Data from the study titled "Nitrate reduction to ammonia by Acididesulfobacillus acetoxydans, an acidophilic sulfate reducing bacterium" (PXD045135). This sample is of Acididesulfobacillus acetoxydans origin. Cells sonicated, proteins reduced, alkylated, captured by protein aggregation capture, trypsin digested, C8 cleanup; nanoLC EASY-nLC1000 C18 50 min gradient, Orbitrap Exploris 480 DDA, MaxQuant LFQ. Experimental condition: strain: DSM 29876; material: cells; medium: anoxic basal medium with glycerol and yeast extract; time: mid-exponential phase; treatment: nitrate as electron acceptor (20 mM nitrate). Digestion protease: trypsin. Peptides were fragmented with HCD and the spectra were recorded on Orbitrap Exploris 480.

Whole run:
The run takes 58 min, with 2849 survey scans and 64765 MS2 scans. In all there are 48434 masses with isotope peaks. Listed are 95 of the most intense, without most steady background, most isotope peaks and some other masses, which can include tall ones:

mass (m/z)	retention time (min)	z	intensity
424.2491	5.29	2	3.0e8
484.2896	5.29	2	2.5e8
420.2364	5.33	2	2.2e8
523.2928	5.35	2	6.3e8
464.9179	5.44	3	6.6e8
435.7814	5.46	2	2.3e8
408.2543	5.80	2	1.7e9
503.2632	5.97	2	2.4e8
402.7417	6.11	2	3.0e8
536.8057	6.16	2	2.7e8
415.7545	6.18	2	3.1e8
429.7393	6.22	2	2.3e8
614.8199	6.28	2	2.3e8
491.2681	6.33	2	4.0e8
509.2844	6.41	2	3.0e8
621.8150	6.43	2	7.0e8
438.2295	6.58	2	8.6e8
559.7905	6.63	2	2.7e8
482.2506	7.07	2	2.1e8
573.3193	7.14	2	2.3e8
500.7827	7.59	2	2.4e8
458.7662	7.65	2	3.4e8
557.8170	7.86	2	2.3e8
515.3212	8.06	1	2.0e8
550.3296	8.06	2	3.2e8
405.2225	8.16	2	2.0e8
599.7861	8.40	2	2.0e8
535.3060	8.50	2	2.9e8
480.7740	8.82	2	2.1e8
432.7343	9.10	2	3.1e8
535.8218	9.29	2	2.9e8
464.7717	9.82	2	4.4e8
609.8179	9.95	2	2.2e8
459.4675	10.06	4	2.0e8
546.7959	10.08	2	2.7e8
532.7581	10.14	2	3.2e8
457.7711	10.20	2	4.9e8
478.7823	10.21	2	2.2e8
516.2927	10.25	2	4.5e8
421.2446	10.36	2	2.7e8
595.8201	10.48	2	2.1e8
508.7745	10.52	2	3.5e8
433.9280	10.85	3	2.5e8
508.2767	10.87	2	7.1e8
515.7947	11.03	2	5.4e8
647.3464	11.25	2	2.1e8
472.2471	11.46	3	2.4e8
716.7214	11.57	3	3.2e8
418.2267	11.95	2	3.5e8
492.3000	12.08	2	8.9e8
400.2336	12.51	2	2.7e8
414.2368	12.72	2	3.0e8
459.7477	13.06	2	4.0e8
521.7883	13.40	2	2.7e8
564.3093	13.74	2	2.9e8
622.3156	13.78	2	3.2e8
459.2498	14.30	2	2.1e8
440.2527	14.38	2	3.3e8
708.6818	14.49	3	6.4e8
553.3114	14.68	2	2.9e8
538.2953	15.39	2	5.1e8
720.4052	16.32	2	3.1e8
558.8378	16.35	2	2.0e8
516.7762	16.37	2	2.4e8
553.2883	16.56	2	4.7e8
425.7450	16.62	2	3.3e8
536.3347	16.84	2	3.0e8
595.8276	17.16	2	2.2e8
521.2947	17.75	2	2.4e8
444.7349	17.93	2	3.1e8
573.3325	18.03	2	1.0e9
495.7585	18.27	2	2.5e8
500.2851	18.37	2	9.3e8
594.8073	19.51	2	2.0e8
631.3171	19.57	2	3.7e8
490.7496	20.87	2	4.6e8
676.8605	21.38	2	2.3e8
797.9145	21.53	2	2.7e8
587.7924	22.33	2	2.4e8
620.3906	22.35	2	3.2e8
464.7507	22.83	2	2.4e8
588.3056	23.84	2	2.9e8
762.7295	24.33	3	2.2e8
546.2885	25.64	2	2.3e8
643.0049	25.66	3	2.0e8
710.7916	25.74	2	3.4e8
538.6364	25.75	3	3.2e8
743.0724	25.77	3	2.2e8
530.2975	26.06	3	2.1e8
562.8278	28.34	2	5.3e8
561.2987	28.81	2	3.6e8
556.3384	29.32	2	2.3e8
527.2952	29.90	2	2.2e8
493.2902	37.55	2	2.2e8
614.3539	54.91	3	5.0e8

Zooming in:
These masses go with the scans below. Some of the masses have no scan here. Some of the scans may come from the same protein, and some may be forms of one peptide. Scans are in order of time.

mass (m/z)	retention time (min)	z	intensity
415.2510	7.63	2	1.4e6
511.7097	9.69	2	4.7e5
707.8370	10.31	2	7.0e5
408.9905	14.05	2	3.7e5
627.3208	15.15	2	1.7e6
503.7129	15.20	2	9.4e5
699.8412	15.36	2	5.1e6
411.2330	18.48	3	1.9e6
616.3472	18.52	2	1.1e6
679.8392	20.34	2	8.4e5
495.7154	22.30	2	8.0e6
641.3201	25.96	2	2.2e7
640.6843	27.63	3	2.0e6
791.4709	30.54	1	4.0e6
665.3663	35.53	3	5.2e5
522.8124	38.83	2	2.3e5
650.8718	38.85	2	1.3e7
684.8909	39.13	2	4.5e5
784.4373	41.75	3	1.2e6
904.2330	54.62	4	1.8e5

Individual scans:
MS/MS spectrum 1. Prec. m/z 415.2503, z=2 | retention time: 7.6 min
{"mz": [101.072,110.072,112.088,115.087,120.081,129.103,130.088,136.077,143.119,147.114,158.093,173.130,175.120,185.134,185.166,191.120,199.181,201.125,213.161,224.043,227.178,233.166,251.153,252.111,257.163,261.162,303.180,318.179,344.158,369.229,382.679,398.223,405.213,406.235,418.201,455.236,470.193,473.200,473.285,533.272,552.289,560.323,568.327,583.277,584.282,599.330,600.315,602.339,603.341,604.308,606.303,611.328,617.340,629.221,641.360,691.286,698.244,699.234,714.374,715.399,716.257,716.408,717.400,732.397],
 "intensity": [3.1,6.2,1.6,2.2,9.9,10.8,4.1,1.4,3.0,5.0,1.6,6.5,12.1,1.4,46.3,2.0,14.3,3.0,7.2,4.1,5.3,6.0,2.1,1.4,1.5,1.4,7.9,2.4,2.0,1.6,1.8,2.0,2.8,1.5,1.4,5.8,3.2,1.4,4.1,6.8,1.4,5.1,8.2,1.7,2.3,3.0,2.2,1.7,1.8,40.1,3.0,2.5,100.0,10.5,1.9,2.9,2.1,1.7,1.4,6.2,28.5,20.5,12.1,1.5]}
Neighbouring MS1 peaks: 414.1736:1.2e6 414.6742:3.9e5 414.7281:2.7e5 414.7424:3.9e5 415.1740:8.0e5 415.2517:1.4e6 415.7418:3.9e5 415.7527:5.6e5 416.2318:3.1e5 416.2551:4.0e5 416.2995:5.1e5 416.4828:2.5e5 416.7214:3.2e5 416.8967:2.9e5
Potential peptides:
- LVGSAQVR: 99%
Protein: Biotinyl protein ligase (BPL) and lipoyl protein ligase (LPL), catalytic domain (DEACI_0158, A0A8S0W555)
Fragment matches: 175.120 = y(1)+, 473.285 = y(4)+, 560.323 = y(5)+, 617.340 = y(6)+, 716.408 = y(7)+, 213.161 = b(2)+, 158.093 = y(1)-NH3+, 257.163 = y(2)-NH3+, 599.330 = y(6)-H2O+, 600.315 = y(6)-NH3+, 185.166 = a(2)+, 344.158 = GSAQ internal, 101.072 = Imm-Q, 112.088 = Imm-R-NH3

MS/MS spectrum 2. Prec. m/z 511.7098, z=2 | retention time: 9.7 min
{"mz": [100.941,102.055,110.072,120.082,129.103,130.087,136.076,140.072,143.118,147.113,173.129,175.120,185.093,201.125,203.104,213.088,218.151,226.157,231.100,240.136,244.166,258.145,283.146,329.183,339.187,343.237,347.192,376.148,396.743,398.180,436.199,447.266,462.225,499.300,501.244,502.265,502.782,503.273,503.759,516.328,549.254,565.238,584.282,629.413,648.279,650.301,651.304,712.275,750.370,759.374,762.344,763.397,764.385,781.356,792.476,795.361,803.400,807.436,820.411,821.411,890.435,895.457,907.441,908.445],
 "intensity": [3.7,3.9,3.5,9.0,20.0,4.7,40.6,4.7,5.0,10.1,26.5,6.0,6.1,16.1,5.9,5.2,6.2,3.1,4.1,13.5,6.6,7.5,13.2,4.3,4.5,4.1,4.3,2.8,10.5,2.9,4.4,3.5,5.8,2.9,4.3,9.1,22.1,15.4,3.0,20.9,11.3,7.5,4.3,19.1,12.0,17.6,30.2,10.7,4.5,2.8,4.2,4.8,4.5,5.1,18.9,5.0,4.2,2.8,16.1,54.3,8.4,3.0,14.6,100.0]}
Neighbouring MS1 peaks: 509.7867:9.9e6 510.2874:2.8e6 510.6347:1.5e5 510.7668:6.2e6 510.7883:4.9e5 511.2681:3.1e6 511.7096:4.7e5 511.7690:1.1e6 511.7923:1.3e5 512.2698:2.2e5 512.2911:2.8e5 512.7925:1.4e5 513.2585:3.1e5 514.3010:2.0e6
Potential peptides:
- YFM(+15.99)EGM(+15.99)GR: 90%
Protein: Methylase involved in ubiquinone/menaquinone biosynthesis (DEACI_1738, A0A8S0XZV2)
Fragment matches: 175.120 = y(1)+, 436.199 = y(4)+, 565.238 = y(5)+, 712.275 = y(6)+, 501.244 = y(5)-CH4SO+, 648.279 = y(6)-CH4SO+, 283.146 = a(2)+, 102.055 = Imm-E, 120.082 = Imm-F, 136.076 = Imm-Y
Looks chimeric with: ISGLTSDEAK [z=2] - 147.113 = y(1)+, 201.125 = b(2)+, 218.151 = y(2)+, 258.145 = b(3)+, 347.192 = y(3)+, 549.254 = y(5)+, 650.301 = y(6)+, 820.411 = y(8)+, 907.441 = y(9)+

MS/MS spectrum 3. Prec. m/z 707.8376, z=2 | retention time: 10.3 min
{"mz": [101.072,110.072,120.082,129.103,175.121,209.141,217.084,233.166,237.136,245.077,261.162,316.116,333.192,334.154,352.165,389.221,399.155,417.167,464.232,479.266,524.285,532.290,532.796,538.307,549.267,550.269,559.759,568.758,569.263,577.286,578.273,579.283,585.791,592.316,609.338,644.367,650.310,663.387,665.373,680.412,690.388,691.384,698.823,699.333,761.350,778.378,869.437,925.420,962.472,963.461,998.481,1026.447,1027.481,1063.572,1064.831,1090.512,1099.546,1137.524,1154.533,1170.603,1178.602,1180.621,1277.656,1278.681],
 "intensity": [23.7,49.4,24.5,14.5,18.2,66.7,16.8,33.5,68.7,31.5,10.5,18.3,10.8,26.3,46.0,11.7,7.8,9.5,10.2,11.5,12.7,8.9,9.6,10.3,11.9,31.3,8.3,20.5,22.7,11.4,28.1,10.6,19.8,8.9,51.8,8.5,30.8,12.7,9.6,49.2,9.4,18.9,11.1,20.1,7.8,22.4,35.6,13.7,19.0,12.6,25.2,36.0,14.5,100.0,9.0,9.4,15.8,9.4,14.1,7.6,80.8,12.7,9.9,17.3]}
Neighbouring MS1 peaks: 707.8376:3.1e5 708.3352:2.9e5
Potential peptides:
- FLQTM(+15.99)QTSETGR: 99%
Protein: Cobalamin import system permease protein BtuC (DEACI_0587, A0A8S0WVY3)
Fragment matches: 175.121 = y(1)+, 333.192 = y(3)+, 549.267 = y(5)+, 650.310 = y(6)+, 778.378 = y(7)+, 925.420 = y(8)+, 1026.447 = y(9)+, 1154.533 = y(10)+, 261.162 = b(2)+, 389.221 = b(3)+, 761.350 = y(7)-NH3+, 568.758 = y(10)-H2O++, 233.166 = a(2)+, 699.333 = prec-NH3++, 101.072 = Imm-Q, 120.082 = Imm-F, 569.263 = y(10)-H2O++ iso1

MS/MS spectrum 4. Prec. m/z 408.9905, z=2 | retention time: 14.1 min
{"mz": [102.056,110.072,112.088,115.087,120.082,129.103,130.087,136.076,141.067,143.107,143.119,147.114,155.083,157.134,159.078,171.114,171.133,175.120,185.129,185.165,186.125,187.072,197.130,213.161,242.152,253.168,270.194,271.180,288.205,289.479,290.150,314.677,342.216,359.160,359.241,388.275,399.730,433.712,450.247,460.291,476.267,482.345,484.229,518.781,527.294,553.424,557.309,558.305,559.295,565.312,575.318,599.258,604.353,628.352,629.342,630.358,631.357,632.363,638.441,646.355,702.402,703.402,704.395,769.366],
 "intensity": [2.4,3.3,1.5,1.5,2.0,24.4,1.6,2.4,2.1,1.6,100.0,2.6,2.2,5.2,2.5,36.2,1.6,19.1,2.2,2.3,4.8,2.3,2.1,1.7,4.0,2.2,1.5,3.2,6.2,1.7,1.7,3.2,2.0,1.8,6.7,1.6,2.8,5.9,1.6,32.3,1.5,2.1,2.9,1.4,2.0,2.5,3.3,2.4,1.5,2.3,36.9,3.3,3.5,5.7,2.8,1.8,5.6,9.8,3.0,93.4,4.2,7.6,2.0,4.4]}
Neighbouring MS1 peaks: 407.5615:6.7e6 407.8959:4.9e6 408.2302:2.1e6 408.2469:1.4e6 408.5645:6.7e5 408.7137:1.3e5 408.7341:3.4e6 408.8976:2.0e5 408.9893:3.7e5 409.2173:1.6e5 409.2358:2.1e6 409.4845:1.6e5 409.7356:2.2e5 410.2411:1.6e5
Potential peptides: unassigned
A peptide near this m/z would explain some peaks: GLADTALR [z=2] - 171.114 = b(2)+, 175.120 = y(1)+, 242.152 = b(3)+, 288.205 = y(2)+, 359.241 = y(3)+, 460.291 = y(4)+, 575.318 = y(5)+, 646.355 = y(6)+

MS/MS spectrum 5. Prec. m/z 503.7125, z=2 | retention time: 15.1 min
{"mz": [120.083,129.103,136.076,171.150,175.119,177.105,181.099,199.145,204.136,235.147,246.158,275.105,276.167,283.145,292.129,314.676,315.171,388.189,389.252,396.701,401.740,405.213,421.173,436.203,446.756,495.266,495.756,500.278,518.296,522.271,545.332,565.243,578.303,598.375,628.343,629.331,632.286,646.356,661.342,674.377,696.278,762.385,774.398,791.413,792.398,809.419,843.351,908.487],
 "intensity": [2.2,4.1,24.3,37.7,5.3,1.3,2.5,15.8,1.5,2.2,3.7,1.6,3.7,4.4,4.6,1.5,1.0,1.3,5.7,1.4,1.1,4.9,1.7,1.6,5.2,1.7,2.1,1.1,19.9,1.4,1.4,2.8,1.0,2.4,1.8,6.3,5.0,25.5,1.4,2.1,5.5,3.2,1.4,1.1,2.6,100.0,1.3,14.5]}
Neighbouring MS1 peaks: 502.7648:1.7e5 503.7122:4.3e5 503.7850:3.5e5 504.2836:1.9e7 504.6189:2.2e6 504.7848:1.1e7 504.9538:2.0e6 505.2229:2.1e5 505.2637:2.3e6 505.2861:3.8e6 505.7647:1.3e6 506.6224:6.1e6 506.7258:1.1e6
Compared with scan 2, this peptide measures about 15.99 Da lighter. Shared peaks include that scan's y(1)+, y(4)+ and y(5)+. Shifted by that mass: that scan's y(6)+ to 696.278.
Potential peptides:
- YFMEGM(+15.99)GR: 90%
Protein: Methylase involved in ubiquinone/menaquinone biosynthesis (DEACI_1738, A0A8S0XZV2)
Fragment matches: 175.119 = y(1)+, 436.203 = y(4)+, 565.243 = y(5)+, 696.278 = y(6)+, 843.351 = y(7)+, 632.286 = y(6)-CH4SO+, 283.145 = a(2)+, 120.083 = Imm-F, 136.076 = Imm-Y

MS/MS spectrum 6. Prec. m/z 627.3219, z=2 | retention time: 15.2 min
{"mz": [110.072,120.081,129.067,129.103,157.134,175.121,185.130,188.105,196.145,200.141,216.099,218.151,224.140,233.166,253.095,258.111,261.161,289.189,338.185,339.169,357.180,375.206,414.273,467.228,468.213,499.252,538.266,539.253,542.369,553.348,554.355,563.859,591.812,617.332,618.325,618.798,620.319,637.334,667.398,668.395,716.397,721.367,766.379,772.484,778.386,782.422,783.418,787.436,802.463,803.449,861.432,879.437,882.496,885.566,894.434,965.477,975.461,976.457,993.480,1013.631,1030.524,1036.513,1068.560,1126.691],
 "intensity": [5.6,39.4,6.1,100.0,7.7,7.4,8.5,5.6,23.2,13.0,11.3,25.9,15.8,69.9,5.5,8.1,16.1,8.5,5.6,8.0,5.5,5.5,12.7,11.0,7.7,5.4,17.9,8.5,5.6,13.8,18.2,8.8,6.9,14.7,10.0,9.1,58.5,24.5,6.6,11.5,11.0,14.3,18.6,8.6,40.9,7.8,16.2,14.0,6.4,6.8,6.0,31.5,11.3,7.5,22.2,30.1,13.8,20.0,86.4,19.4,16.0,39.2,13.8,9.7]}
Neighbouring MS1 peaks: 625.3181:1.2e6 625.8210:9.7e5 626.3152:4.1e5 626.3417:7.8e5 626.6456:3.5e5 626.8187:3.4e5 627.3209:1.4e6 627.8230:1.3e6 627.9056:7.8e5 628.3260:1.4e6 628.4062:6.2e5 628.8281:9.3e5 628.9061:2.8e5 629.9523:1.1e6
Potential peptides:
- FINTGTPYQGR: 99%
Protein: DUF2786 domain-containing protein (DEACI_2624, A0A8S0W3U3)
Fragment matches: 175.121 = y(1)+, 620.319 = y(5)+, 721.367 = y(6)+, 778.386 = y(7)+, 879.437 = y(8)+, 993.480 = y(9)+, 261.161 = b(2)+, 375.206 = b(3)+, 894.434 = b(8)+, 861.432 = y(8)-H2O+, 975.461 = y(9)-H2O+, 976.457 = y(9)-NH3+, 233.166 = a(2)+, 357.180 = TGTP internal, 120.081 = Imm-F
Looks chimeric with: KLGALMVKPGLK [z=2] - 414.273 = y(4)+, 542.369 = y(5)+, 772.484 = y(7)+, 885.566 = y(8)+

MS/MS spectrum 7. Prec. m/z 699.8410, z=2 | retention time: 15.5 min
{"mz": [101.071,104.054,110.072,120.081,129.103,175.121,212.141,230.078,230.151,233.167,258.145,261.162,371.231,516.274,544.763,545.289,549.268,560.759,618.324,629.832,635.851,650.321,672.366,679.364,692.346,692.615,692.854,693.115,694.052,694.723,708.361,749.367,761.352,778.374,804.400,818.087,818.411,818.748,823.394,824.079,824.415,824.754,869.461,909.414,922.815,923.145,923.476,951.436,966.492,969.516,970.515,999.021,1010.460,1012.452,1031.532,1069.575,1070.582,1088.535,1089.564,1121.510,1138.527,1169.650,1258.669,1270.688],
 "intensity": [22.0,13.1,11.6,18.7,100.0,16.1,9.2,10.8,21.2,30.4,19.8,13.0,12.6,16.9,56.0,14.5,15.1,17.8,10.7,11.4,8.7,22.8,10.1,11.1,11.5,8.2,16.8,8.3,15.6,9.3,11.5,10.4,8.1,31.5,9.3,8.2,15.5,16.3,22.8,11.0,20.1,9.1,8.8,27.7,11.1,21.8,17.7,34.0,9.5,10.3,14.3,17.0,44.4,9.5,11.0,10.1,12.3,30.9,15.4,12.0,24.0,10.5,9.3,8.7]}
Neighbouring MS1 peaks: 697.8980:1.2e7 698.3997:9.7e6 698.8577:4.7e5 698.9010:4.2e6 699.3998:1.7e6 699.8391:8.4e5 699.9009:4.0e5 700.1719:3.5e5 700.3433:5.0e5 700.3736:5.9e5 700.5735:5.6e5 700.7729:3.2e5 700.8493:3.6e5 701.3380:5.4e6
Compared with scan 3, this peptide measures about 15.99 Da lighter. Recurring here: scan 3's b(2)+, y(1)+, y(5)+, y(6)+ and y(7)+. Moved by the same mass: scan 3's y(8)+ to 909.414, y(9)+ to 1010.460, y(10)+ to 1138.527.
Potential peptides:
- FLQTMQTSETGR: 99%
Protein: Cobalamin import system permease protein BtuC (DEACI_0587, A0A8S0WVY3)
Fragment matches: 175.121 = y(1)+, 549.268 = y(5)+, 650.321 = y(6)+, 778.374 = y(7)+, 909.414 = y(8)+, 1010.460 = y(9)+, 1138.527 = y(10)+, 261.162 = b(2)+, 749.367 = b(6)+, 761.352 = y(7)-NH3+, 1121.510 = y(10)-NH3+, 560.759 = y(10)-H2O++, 233.167 = a(2)+, 101.071 = Imm-Q, 104.054 = Imm-M, 120.081 = Imm-F

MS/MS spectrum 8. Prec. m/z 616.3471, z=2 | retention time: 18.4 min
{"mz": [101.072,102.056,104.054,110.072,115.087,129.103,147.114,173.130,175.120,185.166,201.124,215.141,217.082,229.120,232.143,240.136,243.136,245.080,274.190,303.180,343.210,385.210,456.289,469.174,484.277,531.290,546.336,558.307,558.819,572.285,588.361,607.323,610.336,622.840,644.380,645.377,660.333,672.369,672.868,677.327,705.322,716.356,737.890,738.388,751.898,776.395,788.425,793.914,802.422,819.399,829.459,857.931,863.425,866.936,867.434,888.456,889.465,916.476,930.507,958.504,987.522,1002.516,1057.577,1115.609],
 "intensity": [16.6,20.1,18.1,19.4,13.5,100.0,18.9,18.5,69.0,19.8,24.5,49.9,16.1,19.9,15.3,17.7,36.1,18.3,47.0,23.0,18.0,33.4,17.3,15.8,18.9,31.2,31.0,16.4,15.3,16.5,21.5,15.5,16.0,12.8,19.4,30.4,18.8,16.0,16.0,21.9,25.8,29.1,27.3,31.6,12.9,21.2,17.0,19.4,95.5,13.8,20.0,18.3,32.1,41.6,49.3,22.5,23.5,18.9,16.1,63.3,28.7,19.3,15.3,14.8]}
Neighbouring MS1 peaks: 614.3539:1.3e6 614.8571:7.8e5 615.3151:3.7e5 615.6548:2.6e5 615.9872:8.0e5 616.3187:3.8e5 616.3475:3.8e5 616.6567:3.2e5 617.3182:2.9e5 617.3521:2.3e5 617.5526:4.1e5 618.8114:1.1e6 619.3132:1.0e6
Potential peptides:
- VLRFPSEEVR: 95%
Protein: Biotinyl protein ligase (BPL) and lipoyl protein ligase (LPL), catalytic domain (DEACI_0158, A0A8S0W555)
Fragment matches: 175.120 = y(1)+, 274.190 = y(2)+, 716.356 = y(6)+, 863.425 = y(7)+, 829.459 = b(7)+, 958.504 = b(8)+, 1057.577 = b(9)+, 1002.516 = y(8)-NH3+, 1115.609 = y(9)-NH3+, 558.307 = y(9)-NH3++, 185.166 = a(2)+, 930.507 = a(8)+, 102.056 = Imm-E
Looks chimeric with: IEEMVEKAQKEVEQR [z=3] - 243.136 = b(2)+, 303.180 = y(2)+, 531.290 = y(4)+, 660.333 = y(5)+, 788.425 = y(6)+, 987.522 = y(8)+

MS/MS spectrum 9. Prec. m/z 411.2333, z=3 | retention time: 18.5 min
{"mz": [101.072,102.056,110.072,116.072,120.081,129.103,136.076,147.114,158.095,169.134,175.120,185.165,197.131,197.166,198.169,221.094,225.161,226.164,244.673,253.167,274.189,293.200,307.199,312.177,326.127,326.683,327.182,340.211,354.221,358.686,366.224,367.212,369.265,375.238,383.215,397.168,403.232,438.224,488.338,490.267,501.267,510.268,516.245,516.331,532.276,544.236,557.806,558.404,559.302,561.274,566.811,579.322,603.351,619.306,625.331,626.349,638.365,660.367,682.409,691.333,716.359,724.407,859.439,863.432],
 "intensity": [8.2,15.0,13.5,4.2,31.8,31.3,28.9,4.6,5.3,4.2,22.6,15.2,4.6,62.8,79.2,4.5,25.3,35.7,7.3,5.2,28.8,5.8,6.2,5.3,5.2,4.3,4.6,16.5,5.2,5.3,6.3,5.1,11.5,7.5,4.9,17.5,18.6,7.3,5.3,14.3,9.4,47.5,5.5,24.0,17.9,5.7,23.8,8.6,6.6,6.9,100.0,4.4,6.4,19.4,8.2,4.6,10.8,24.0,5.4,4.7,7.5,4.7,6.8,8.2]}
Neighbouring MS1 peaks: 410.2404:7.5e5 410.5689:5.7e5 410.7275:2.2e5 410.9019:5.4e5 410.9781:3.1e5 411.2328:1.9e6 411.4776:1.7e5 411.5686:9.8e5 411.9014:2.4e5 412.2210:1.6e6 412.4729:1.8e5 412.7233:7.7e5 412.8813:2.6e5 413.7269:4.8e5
The same neutral mass as scan 8, in a different charge state and at about the same time. Recurring here: scan 8's y(1)+, y(2)+, y(6)+ and y(7)+.
Potential peptides:
- VLRFPSEEVR: 99%
Protein: Biotinyl protein ligase (BPL) and lipoyl protein ligase (LPL), catalytic domain (DEACI_0158, A0A8S0W555)
Fragment matches: 175.120 = y(1)+, 274.189 = y(2)+, 403.232 = y(3)+, 532.276 = y(4)+, 619.306 = y(5)+, 716.359 = y(6)+, 358.686 = y(6)++, 863.432 = y(7)+, 510.268 = y(8)++, 566.811 = y(9)++, 369.265 = b(3)+, 516.331 = b(4)+, 307.199 = b(5)++, 158.095 = y(1)-NH3+, 501.267 = y(8)-H2O++, 557.806 = y(9)-H2O++, 682.409 = b(6)-H2O+, 185.165 = a(2)+, 488.338 = a(4)+, 102.056 = Imm-E, 120.081 = Imm-F

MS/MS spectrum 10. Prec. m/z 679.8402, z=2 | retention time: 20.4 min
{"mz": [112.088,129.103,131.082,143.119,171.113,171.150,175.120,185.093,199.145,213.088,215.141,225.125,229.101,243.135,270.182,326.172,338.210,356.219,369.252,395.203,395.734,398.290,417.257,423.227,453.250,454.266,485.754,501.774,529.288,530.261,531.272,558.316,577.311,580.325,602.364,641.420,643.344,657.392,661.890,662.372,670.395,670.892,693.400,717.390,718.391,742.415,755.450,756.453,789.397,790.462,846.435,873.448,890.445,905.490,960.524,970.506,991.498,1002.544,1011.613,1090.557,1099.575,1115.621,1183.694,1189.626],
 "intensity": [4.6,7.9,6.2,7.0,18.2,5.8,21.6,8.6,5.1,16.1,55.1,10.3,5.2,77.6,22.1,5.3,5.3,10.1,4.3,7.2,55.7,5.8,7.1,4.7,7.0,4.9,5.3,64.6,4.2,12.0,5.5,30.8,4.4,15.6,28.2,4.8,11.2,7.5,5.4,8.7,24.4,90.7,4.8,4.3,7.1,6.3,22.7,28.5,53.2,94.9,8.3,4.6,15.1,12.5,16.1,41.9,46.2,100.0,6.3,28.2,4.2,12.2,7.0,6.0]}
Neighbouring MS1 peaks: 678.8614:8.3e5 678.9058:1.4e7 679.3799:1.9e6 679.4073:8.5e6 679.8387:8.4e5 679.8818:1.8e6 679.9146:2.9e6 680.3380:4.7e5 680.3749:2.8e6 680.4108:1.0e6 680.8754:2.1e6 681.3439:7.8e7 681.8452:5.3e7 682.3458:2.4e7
Potential peptides:
- ETGTPMVLPEER: 90%
Protein: Cobalamin import system permease protein BtuC (DEACI_0587, A0A8S0WVY3)
Fragment matches: 175.120 = y(1)+, 530.261 = y(4)+, 643.344 = y(5)+, 742.415 = y(6)+, 873.448 = y(7)+, 970.506 = y(8)+, 485.754 = y(8)++, 213.088 = b(2)-H2O+, 112.088 = Imm-R-NH3
Looks chimeric with: EILPDPIYKNR [z=2] - 243.135 = b(2)+, 356.219 = b(3)+, 417.257 = y(3)+, 580.325 = y(4)+, 790.462 = y(6)+, 905.490 = y(7)+, 1002.544 = y(8)+, 1115.621 = y(9)+

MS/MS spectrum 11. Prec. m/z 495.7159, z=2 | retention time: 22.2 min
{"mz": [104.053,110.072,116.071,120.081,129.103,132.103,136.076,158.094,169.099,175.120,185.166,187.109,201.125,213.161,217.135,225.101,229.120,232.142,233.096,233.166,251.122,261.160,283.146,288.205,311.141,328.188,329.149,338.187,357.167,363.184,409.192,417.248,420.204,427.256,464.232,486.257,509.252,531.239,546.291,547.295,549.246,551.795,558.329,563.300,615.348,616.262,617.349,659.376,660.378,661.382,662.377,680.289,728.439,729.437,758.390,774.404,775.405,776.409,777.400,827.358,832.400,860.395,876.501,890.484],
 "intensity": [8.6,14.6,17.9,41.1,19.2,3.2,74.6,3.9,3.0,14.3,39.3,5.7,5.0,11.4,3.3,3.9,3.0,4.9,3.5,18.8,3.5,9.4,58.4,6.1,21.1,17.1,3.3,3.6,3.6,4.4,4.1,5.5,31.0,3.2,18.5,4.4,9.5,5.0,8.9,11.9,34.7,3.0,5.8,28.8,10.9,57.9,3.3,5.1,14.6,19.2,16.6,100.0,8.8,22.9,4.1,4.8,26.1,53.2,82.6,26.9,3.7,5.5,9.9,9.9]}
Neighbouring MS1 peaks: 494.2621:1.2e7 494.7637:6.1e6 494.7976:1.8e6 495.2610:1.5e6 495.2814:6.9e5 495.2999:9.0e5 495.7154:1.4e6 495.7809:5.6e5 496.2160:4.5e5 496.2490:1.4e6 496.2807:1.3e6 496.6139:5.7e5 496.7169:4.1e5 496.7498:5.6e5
Against scan 5, the neutral mass is about 15.99 Da lighter. The peaks in common include that scan's y(1)+. Shifted by that mass: that scan's y(4)+ to 420.204, y(5)+ to 549.246, y(6)+ to 680.289, y(7)+ to 827.358.
Potential peptides:
- YFMEGMGR: 99%
Protein: Methylase involved in ubiquinone/menaquinone biosynthesis (DEACI_1738, A0A8S0XZV2)
Fragment matches: 175.120 = y(1)+, 232.142 = y(2)+, 363.184 = y(3)+, 420.204 = y(4)+, 549.246 = y(5)+, 680.289 = y(6)+, 827.358 = y(7)+, 311.141 = b(2)+, 158.094 = y(1)-NH3+, 531.239 = y(5)-H2O+, 283.146 = a(2)+, 104.053 = Imm-M, 120.081 = Imm-F, 136.076 = Imm-Y
Looks chimeric with: GGVDLEELR [z=2] - 288.205 = y(2)+, 329.149 = b(4)+, 417.248 = y(3)+, 546.291 = y(4)+, 659.376 = y(5)+, 774.404 = y(6)+

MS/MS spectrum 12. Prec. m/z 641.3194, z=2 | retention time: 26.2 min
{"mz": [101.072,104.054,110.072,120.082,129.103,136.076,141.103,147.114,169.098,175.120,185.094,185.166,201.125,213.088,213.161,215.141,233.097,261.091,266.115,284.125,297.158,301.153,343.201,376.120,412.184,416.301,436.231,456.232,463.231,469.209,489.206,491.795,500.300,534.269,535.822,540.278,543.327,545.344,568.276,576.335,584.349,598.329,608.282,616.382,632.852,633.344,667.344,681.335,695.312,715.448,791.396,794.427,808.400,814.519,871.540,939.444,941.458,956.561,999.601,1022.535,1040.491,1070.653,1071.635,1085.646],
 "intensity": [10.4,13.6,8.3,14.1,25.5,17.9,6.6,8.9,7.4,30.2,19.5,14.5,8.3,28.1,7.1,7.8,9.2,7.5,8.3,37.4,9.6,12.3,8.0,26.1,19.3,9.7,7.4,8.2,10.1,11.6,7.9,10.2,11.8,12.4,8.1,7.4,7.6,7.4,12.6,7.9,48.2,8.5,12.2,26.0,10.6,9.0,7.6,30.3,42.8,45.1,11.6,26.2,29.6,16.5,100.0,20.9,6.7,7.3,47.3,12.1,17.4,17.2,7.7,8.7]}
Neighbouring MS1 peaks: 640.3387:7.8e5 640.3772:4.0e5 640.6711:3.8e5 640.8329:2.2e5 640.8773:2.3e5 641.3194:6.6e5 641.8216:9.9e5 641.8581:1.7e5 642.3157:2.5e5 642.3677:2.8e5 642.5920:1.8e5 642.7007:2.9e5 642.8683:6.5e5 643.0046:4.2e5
Potential peptides:
- AGITMISGDFNR: 99%
Protein: Methylase involved in ubiquinone/menaquinone biosynthesis (DEACI_1738, A0A8S0XZV2)
Fragment matches: 175.120 = y(1)+, 436.231 = y(3)+, 608.282 = y(5)+, 695.312 = y(6)+, 808.400 = y(7)+, 939.444 = y(8)+, 1040.491 = y(9)+, 343.201 = b(4)+, 456.232 = b(5)-H2O+, 101.072 = a(2)+, 104.054 = Imm-M, 120.082 = Imm-F

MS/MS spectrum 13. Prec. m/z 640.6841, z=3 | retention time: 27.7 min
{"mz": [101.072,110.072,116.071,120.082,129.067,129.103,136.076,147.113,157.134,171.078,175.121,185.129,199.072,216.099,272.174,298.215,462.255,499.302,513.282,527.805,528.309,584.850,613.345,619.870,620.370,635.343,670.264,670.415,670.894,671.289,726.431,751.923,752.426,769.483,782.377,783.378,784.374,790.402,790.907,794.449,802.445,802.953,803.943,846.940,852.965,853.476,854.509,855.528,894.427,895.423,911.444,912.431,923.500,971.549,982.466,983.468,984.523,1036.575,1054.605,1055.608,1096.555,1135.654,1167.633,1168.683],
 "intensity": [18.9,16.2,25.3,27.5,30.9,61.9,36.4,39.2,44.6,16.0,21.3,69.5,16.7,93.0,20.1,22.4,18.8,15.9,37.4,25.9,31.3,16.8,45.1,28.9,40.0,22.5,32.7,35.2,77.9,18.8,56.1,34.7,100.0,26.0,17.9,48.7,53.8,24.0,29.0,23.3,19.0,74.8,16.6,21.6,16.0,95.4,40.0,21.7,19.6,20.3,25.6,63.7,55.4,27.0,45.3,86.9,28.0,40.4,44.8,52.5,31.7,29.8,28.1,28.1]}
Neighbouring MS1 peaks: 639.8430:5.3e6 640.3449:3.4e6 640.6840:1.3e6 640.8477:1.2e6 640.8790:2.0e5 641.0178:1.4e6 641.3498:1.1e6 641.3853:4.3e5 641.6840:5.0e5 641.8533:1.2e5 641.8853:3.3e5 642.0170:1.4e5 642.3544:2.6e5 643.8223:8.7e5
Potential peptides:
- TNTTYTALAEKLNLNPR: 99%
Protein: Methylase involved in ubiquinone/menaquinone biosynthesis (DEACI_1738, A0A8S0XZV2)
Fragment matches: 175.121 = y(1)+, 272.174 = y(2)+, 499.302 = y(4)+, 613.345 = y(5)+, 726.431 = y(6)+, 1054.605 = y(9)+, 527.805 = y(9)++, 619.870 = y(11)++, 751.923 = y(13)++, 802.445 = y(14)++, 852.965 = y(15)++, 216.099 = b(2)+, 199.072 = b(2)-NH3+, 136.076 = Imm-Y, 528.309 = y(9)++ iso1, 620.370 = y(11)++ iso1, 1055.608 = y(9)+ iso1
Looks chimeric with: RLQDPLAELVK [z=2] - 147.113 = y(1)+, 513.282 = b(4)+, 769.483 = y(7)+, 923.500 = b(8)+, 1135.654 = b(10)+

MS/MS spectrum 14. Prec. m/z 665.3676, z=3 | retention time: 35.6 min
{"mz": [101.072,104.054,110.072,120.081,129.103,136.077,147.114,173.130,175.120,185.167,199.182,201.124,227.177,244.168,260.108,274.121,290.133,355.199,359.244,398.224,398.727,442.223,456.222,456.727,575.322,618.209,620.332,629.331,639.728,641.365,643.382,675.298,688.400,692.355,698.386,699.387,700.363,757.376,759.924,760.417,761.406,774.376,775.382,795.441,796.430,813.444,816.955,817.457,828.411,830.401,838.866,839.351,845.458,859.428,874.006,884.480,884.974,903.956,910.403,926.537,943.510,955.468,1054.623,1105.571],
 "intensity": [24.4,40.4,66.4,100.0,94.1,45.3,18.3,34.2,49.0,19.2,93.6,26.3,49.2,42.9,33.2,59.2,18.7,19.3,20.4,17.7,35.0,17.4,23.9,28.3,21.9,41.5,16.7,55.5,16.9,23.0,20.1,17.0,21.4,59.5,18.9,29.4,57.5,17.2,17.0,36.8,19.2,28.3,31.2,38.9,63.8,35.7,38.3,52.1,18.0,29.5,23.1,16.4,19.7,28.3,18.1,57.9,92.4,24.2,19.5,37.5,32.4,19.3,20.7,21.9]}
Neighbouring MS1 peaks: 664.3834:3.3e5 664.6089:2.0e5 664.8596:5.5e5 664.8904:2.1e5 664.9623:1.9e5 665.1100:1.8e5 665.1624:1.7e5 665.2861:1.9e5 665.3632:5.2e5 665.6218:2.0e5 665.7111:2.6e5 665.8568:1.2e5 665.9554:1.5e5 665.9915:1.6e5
Potential peptides:
- IIMQLDPEKILAPDELR: 90%
Protein: CheW-like domain protein (DEACI_0243, A0A8S0X154)
Fragment matches: 175.120 = y(1)+, 629.331 = y(5)+, 700.363 = y(6)+, 813.444 = y(7)+, 926.537 = y(8)+, 1054.623 = y(9)+, 698.386 = y(12)++, 884.480 = y(15)++, 227.177 = b(2)+, 795.441 = y(7)-H2O+, 796.430 = y(7)-NH3+, 398.224 = y(7)-H2O++, 845.458 = b(15)-NH3++, 199.182 = a(2)+, 355.199 = PEK internal, 101.072 = Imm-Q, 104.054 = Imm-M

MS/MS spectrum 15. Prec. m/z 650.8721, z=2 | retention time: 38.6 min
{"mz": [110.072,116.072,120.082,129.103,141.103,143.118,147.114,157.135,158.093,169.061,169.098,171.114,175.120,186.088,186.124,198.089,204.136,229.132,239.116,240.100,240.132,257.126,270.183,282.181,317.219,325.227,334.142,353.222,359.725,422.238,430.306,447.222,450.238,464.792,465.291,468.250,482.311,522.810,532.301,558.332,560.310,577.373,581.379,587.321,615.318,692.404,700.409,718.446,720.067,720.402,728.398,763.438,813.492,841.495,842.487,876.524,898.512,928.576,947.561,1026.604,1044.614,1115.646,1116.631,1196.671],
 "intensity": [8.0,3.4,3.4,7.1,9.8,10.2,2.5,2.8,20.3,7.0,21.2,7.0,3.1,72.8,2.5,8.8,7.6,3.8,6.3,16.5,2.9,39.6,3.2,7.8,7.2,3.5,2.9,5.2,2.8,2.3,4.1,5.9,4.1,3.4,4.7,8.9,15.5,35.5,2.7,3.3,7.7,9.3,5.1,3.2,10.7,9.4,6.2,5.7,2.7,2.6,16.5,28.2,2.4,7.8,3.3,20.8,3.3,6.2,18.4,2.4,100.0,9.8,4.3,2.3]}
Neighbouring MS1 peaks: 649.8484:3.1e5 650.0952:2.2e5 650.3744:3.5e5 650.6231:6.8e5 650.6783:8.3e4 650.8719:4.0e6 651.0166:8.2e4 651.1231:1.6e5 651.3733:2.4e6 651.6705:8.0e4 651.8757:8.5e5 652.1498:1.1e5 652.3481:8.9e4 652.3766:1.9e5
Potential peptides:
- NAAPAIADFLLGK: 99%
Protein: Methylase involved in ubiquinone/menaquinone biosynthesis (DEACI_1738, A0A8S0XZV2)
Fragment matches: 147.114 = y(1)+, 204.136 = y(2)+, 317.219 = y(3)+, 430.306 = y(4)+, 577.373 = y(5)+, 692.404 = y(6)+, 763.438 = y(7)+, 876.524 = y(8)+, 947.561 = y(9)+, 1044.614 = y(10)+, 522.810 = y(10)++, 1115.646 = y(11)+, 558.332 = y(11)++, 186.088 = b(2)+, 257.126 = b(3)+, 129.103 = y(1)-H2O+, 186.124 = y(2)-H2O+, 1026.604 = y(10)-H2O+, 169.061 = b(2)-NH3+, 239.116 = b(3)-H2O+, 240.100 = b(3)-NH3+, 158.093 = a(2)+, 229.132 = a(3)+, 141.103 = AP-CO internal, 169.098 = AP internal, 282.181 = PAI internal, 334.142 = ADF internal, 353.222 = APAI internal, 468.250 = PAIAD internal, 615.318 = PAIADF internal, 120.082 = Imm-F
Looks chimeric with: GLVATPDDVRETVFGLPLHVPPLR [z=4] - 171.114 = b(2)+, 175.120 = y(1)+, 270.183 = b(3)+, 482.311 = y(4)+, 581.379 = y(5)+, 928.576 = y(8)+

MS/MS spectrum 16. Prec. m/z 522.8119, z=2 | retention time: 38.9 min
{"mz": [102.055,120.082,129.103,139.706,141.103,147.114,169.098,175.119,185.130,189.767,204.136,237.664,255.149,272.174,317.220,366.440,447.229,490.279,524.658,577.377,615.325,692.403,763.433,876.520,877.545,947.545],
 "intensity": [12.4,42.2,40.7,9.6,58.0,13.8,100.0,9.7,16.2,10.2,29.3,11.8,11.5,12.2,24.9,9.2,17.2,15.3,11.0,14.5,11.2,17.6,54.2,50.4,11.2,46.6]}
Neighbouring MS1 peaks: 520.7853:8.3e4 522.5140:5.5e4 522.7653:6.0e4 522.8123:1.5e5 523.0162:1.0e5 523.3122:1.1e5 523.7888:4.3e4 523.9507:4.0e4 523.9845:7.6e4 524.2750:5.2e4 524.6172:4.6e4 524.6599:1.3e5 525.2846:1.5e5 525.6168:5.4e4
Compared with scan 15, the neutral mass is about 256.12 Da lighter. The two peak together, so the shorter may have broken off the longer in the ion source. The peaks in common include that scan's y(1)+, y(2)+, y(3)+, y(5)+, y(6)+, y(7)+, y(8)+ and y(9)+.
Potential peptides:
- PAIADFLLGK: 99%
Protein: Methylase involved in ubiquinone/menaquinone biosynthesis (DEACI_1738, A0A8S0XZV2)
Fragment matches: 147.114 = y(1)+, 204.136 = y(2)+, 317.220 = y(3)+, 577.377 = y(5)+, 692.403 = y(6)+, 763.433 = y(7)+, 876.520 = y(8)+, 947.545 = y(9)+, 169.098 = b(2)+, 615.325 = b(6)+, 129.103 = y(1)-H2O+, 141.103 = a(2)+, 185.130 = AI internal, 447.229 = IADF internal, 120.082 = Imm-F

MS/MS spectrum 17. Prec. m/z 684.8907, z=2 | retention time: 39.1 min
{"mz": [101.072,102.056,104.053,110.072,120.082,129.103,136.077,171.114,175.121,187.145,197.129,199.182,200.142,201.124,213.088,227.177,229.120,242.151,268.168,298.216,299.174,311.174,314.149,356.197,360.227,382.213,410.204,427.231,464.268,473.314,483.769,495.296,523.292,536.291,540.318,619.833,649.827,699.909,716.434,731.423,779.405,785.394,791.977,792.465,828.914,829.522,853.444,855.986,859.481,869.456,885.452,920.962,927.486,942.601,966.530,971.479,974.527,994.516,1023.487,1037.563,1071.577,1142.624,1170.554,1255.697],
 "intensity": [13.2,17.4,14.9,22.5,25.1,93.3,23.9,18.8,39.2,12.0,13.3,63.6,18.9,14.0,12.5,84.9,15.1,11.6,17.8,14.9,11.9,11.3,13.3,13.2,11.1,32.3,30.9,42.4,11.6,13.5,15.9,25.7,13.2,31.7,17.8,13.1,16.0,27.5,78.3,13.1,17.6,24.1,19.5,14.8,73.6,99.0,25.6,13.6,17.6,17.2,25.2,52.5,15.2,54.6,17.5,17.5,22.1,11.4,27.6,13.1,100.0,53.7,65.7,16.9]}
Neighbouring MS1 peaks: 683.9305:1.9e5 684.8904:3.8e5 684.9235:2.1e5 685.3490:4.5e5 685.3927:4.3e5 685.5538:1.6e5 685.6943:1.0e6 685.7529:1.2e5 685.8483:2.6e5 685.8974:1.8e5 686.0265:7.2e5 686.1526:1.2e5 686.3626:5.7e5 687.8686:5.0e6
Potential peptides:
- ILAPDELRELLS: 98%
Protein: CheW-like domain protein (DEACI_0243, A0A8S0X154)
Fragment matches: 859.481 = y(7)+, 974.527 = y(8)+, 1071.577 = y(9)+, 536.291 = y(9)++, 1142.624 = y(10)+, 1255.697 = y(11)+, 227.177 = b(2)+, 298.216 = b(3)+, 1037.563 = b(9)+, 201.124 = y(2)-H2O+, 619.833 = y(11)-NH3++, 199.182 = a(2)+, 102.056 = Imm-E
Looks chimeric with: LGANAILGVSLAAAK [z=2] - 171.114 = b(2)+, 242.151 = b(3)+, 356.197 = b(4)+, 360.227 = y(4)+, 427.231 = b(5)+, 473.314 = y(5)+, 540.318 = b(6)+, 716.434 = y(8)+, 829.522 = y(9)+, 942.601 = y(10)+

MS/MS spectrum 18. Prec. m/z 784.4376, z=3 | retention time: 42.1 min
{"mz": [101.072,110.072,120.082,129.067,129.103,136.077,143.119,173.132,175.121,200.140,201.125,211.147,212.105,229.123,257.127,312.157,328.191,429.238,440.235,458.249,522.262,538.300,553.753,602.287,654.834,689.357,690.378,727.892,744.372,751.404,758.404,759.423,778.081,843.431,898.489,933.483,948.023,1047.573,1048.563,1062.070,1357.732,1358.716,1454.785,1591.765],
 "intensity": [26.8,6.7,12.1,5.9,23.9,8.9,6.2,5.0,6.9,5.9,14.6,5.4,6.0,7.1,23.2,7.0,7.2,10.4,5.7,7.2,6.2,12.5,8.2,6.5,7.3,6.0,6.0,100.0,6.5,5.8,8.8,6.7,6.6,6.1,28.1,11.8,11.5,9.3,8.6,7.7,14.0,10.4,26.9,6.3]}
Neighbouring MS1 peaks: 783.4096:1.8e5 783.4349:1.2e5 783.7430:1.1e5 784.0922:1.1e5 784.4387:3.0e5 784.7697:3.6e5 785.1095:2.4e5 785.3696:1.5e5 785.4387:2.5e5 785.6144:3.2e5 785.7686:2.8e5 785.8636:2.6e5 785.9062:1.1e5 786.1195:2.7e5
Potential peptides:
- GAQVTVLDLPPVVELMGERAEK: 90%
Protein: Methylase involved in ubiquinone/menaquinone biosynthesis (DEACI_1738, A0A8S0XZV2)
Fragment matches: 689.357 = y(6)+, 933.483 = y(8)+, 1357.732 = y(12)+, 1454.785 = y(13)+, 727.892 = y(13)++, 898.489 = y(16)++, 948.023 = y(17)++, 129.067 = b(2)+, 257.127 = b(3)+, 129.103 = y(1)-H2O+, 458.249 = y(8)-H2O++, 538.300 = b(6)-H2O+, 101.072 = a(2)+, 201.125 = VT internal, 211.147 = LP internal, 328.191 = VLD internal, 429.238 = TVLD internal

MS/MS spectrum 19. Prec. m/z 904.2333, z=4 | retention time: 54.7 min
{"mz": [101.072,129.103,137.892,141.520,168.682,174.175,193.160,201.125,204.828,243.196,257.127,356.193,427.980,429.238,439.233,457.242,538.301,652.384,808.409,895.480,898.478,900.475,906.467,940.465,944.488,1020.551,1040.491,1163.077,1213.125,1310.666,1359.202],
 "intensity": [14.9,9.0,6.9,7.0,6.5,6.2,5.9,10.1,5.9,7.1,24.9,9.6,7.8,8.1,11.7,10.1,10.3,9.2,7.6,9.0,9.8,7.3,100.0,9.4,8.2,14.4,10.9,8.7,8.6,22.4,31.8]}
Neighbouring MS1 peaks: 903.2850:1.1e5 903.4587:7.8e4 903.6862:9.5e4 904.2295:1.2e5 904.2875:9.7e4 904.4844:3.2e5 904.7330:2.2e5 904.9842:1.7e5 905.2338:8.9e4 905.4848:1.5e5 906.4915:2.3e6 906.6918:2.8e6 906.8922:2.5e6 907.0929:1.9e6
Potential peptides:
- GAQVTVLDLPPVVELMGERAEKAGITMISGDFNR: 60%
- something else: 40%
Protein: Methylase involved in ubiquinone/menaquinone biosynthesis (DEACI_1738, A0A8S0XZV2), if the peptide is right
Fragment matches: 808.409 = y(7)+, 1040.491 = y(9)+, 1163.077 = y(21)++, 1310.666 = y(24)++, 1359.202 = y(25)++, 906.467 = y(25)+++, 257.127 = b(3)+, 356.193 = b(4)+, 457.242 = b(5)+, 439.233 = b(5)-H2O+, 538.301 = b(6)-H2O+, 101.072 = a(2)+, 201.125 = VT internal, 429.238 = TVLD internal

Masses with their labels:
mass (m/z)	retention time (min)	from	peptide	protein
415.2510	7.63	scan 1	LVGSAQVR	Biotinyl protein ligase (BPL) and lipoyl protein ligase (LPL), catalytic domain (A0A8S0W555)
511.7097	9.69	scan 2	YFM(+15.99)EGM(+15.99)GR	Methylase involved in ubiquinone/menaquinone biosynthesis (A0A8S0XZV2)
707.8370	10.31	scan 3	FLQTM(+15.99)QTSETGR	Cobalamin import system permease protein BtuC (A0A8S0WVY3)
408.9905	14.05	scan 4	unknown	-
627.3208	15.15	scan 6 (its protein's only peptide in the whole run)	FINTGTPYQGR	DUF2786 domain-containing protein (A0A8S0W3U3) (rests on one peptide)
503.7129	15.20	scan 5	YFMEGM(+15.99)GR	Methylase involved in ubiquinone/menaquinone biosynthesis (A0A8S0XZV2)
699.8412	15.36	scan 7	FLQTMQTSETGR	Cobalamin import system permease protein BtuC (A0A8S0WVY3)
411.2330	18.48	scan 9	VLRFPSEEVR	Biotinyl protein ligase (BPL) and lipoyl protein ligase (LPL), catalytic domain (A0A8S0W555)
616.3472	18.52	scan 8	VLRFPSEEVR	Biotinyl protein ligase (BPL) and lipoyl protein ligase (LPL), catalytic domain (A0A8S0W555)
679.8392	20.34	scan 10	ETGTPMVLPEER	Cobalamin import system permease protein BtuC (A0A8S0WVY3)
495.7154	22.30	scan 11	YFMEGMGR	Methylase involved in ubiquinone/menaquinone biosynthesis (A0A8S0XZV2)
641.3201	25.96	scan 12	AGITMISGDFNR	Methylase involved in ubiquinone/menaquinone biosynthesis (A0A8S0XZV2)
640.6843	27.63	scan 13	TNTTYTALAEKLNLNPR	Methylase involved in ubiquinone/menaquinone biosynthesis (A0A8S0XZV2)
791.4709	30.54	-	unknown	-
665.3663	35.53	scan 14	IIMQLDPEKILAPDELR	CheW-like domain protein (A0A8S0X154)
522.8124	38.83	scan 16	PAIADFLLGK	Methylase involved in ubiquinone/menaquinone biosynthesis (A0A8S0XZV2)
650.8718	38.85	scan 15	NAAPAIADFLLGK	Methylase involved in ubiquinone/menaquinone biosynthesis (A0A8S0XZV2)
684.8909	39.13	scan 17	ILAPDELRELLS	CheW-like domain protein (A0A8S0X154)
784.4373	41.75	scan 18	GAQVTVLDLPPVVELMGERAEK	Methylase involved in ubiquinone/menaquinone biosynthesis (A0A8S0XZV2)
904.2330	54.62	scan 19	GAQVTVLDLPPVVELMGERAEKAGITMISGDFNR (uncertain)	Methylase involved in ubiquinone/menaquinone biosynthesis (A0A8S0XZV2), if the peptide is right

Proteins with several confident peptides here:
- Scans 1, 8 and 9: 2 peptides of Biotinyl protein ligase (BPL) and lipoyl protein ligase (LPL), catalytic domain (DEACI_0158, A0A8S0W555). These scans cover residues 157-164 and 187-196 of its 268 residues.
- Scans 2, 5, 11, 12, 13, 15, 16 and 18: 6 peptides of Methylase involved in ubiquinone/menaquinone biosynthesis (DEACI_1738, A0A8S0XZV2). These scans cover residues 30-46, 125-132, 136-148 and 173-206 of its 310 residues. Scan 19 may belong here too.
- Scans 3, 7 and 10: 2 peptides of Cobalamin import system permease protein BtuC (DEACI_0587, A0A8S0WVY3). These scans cover residues 24-35 and 69-80 of its 427 residues.
- Scans 14 and 17: 2 peptides of CheW-like domain protein (DEACI_0243, A0A8S0X154). These scans cover residues 128-148 of its 148 residues.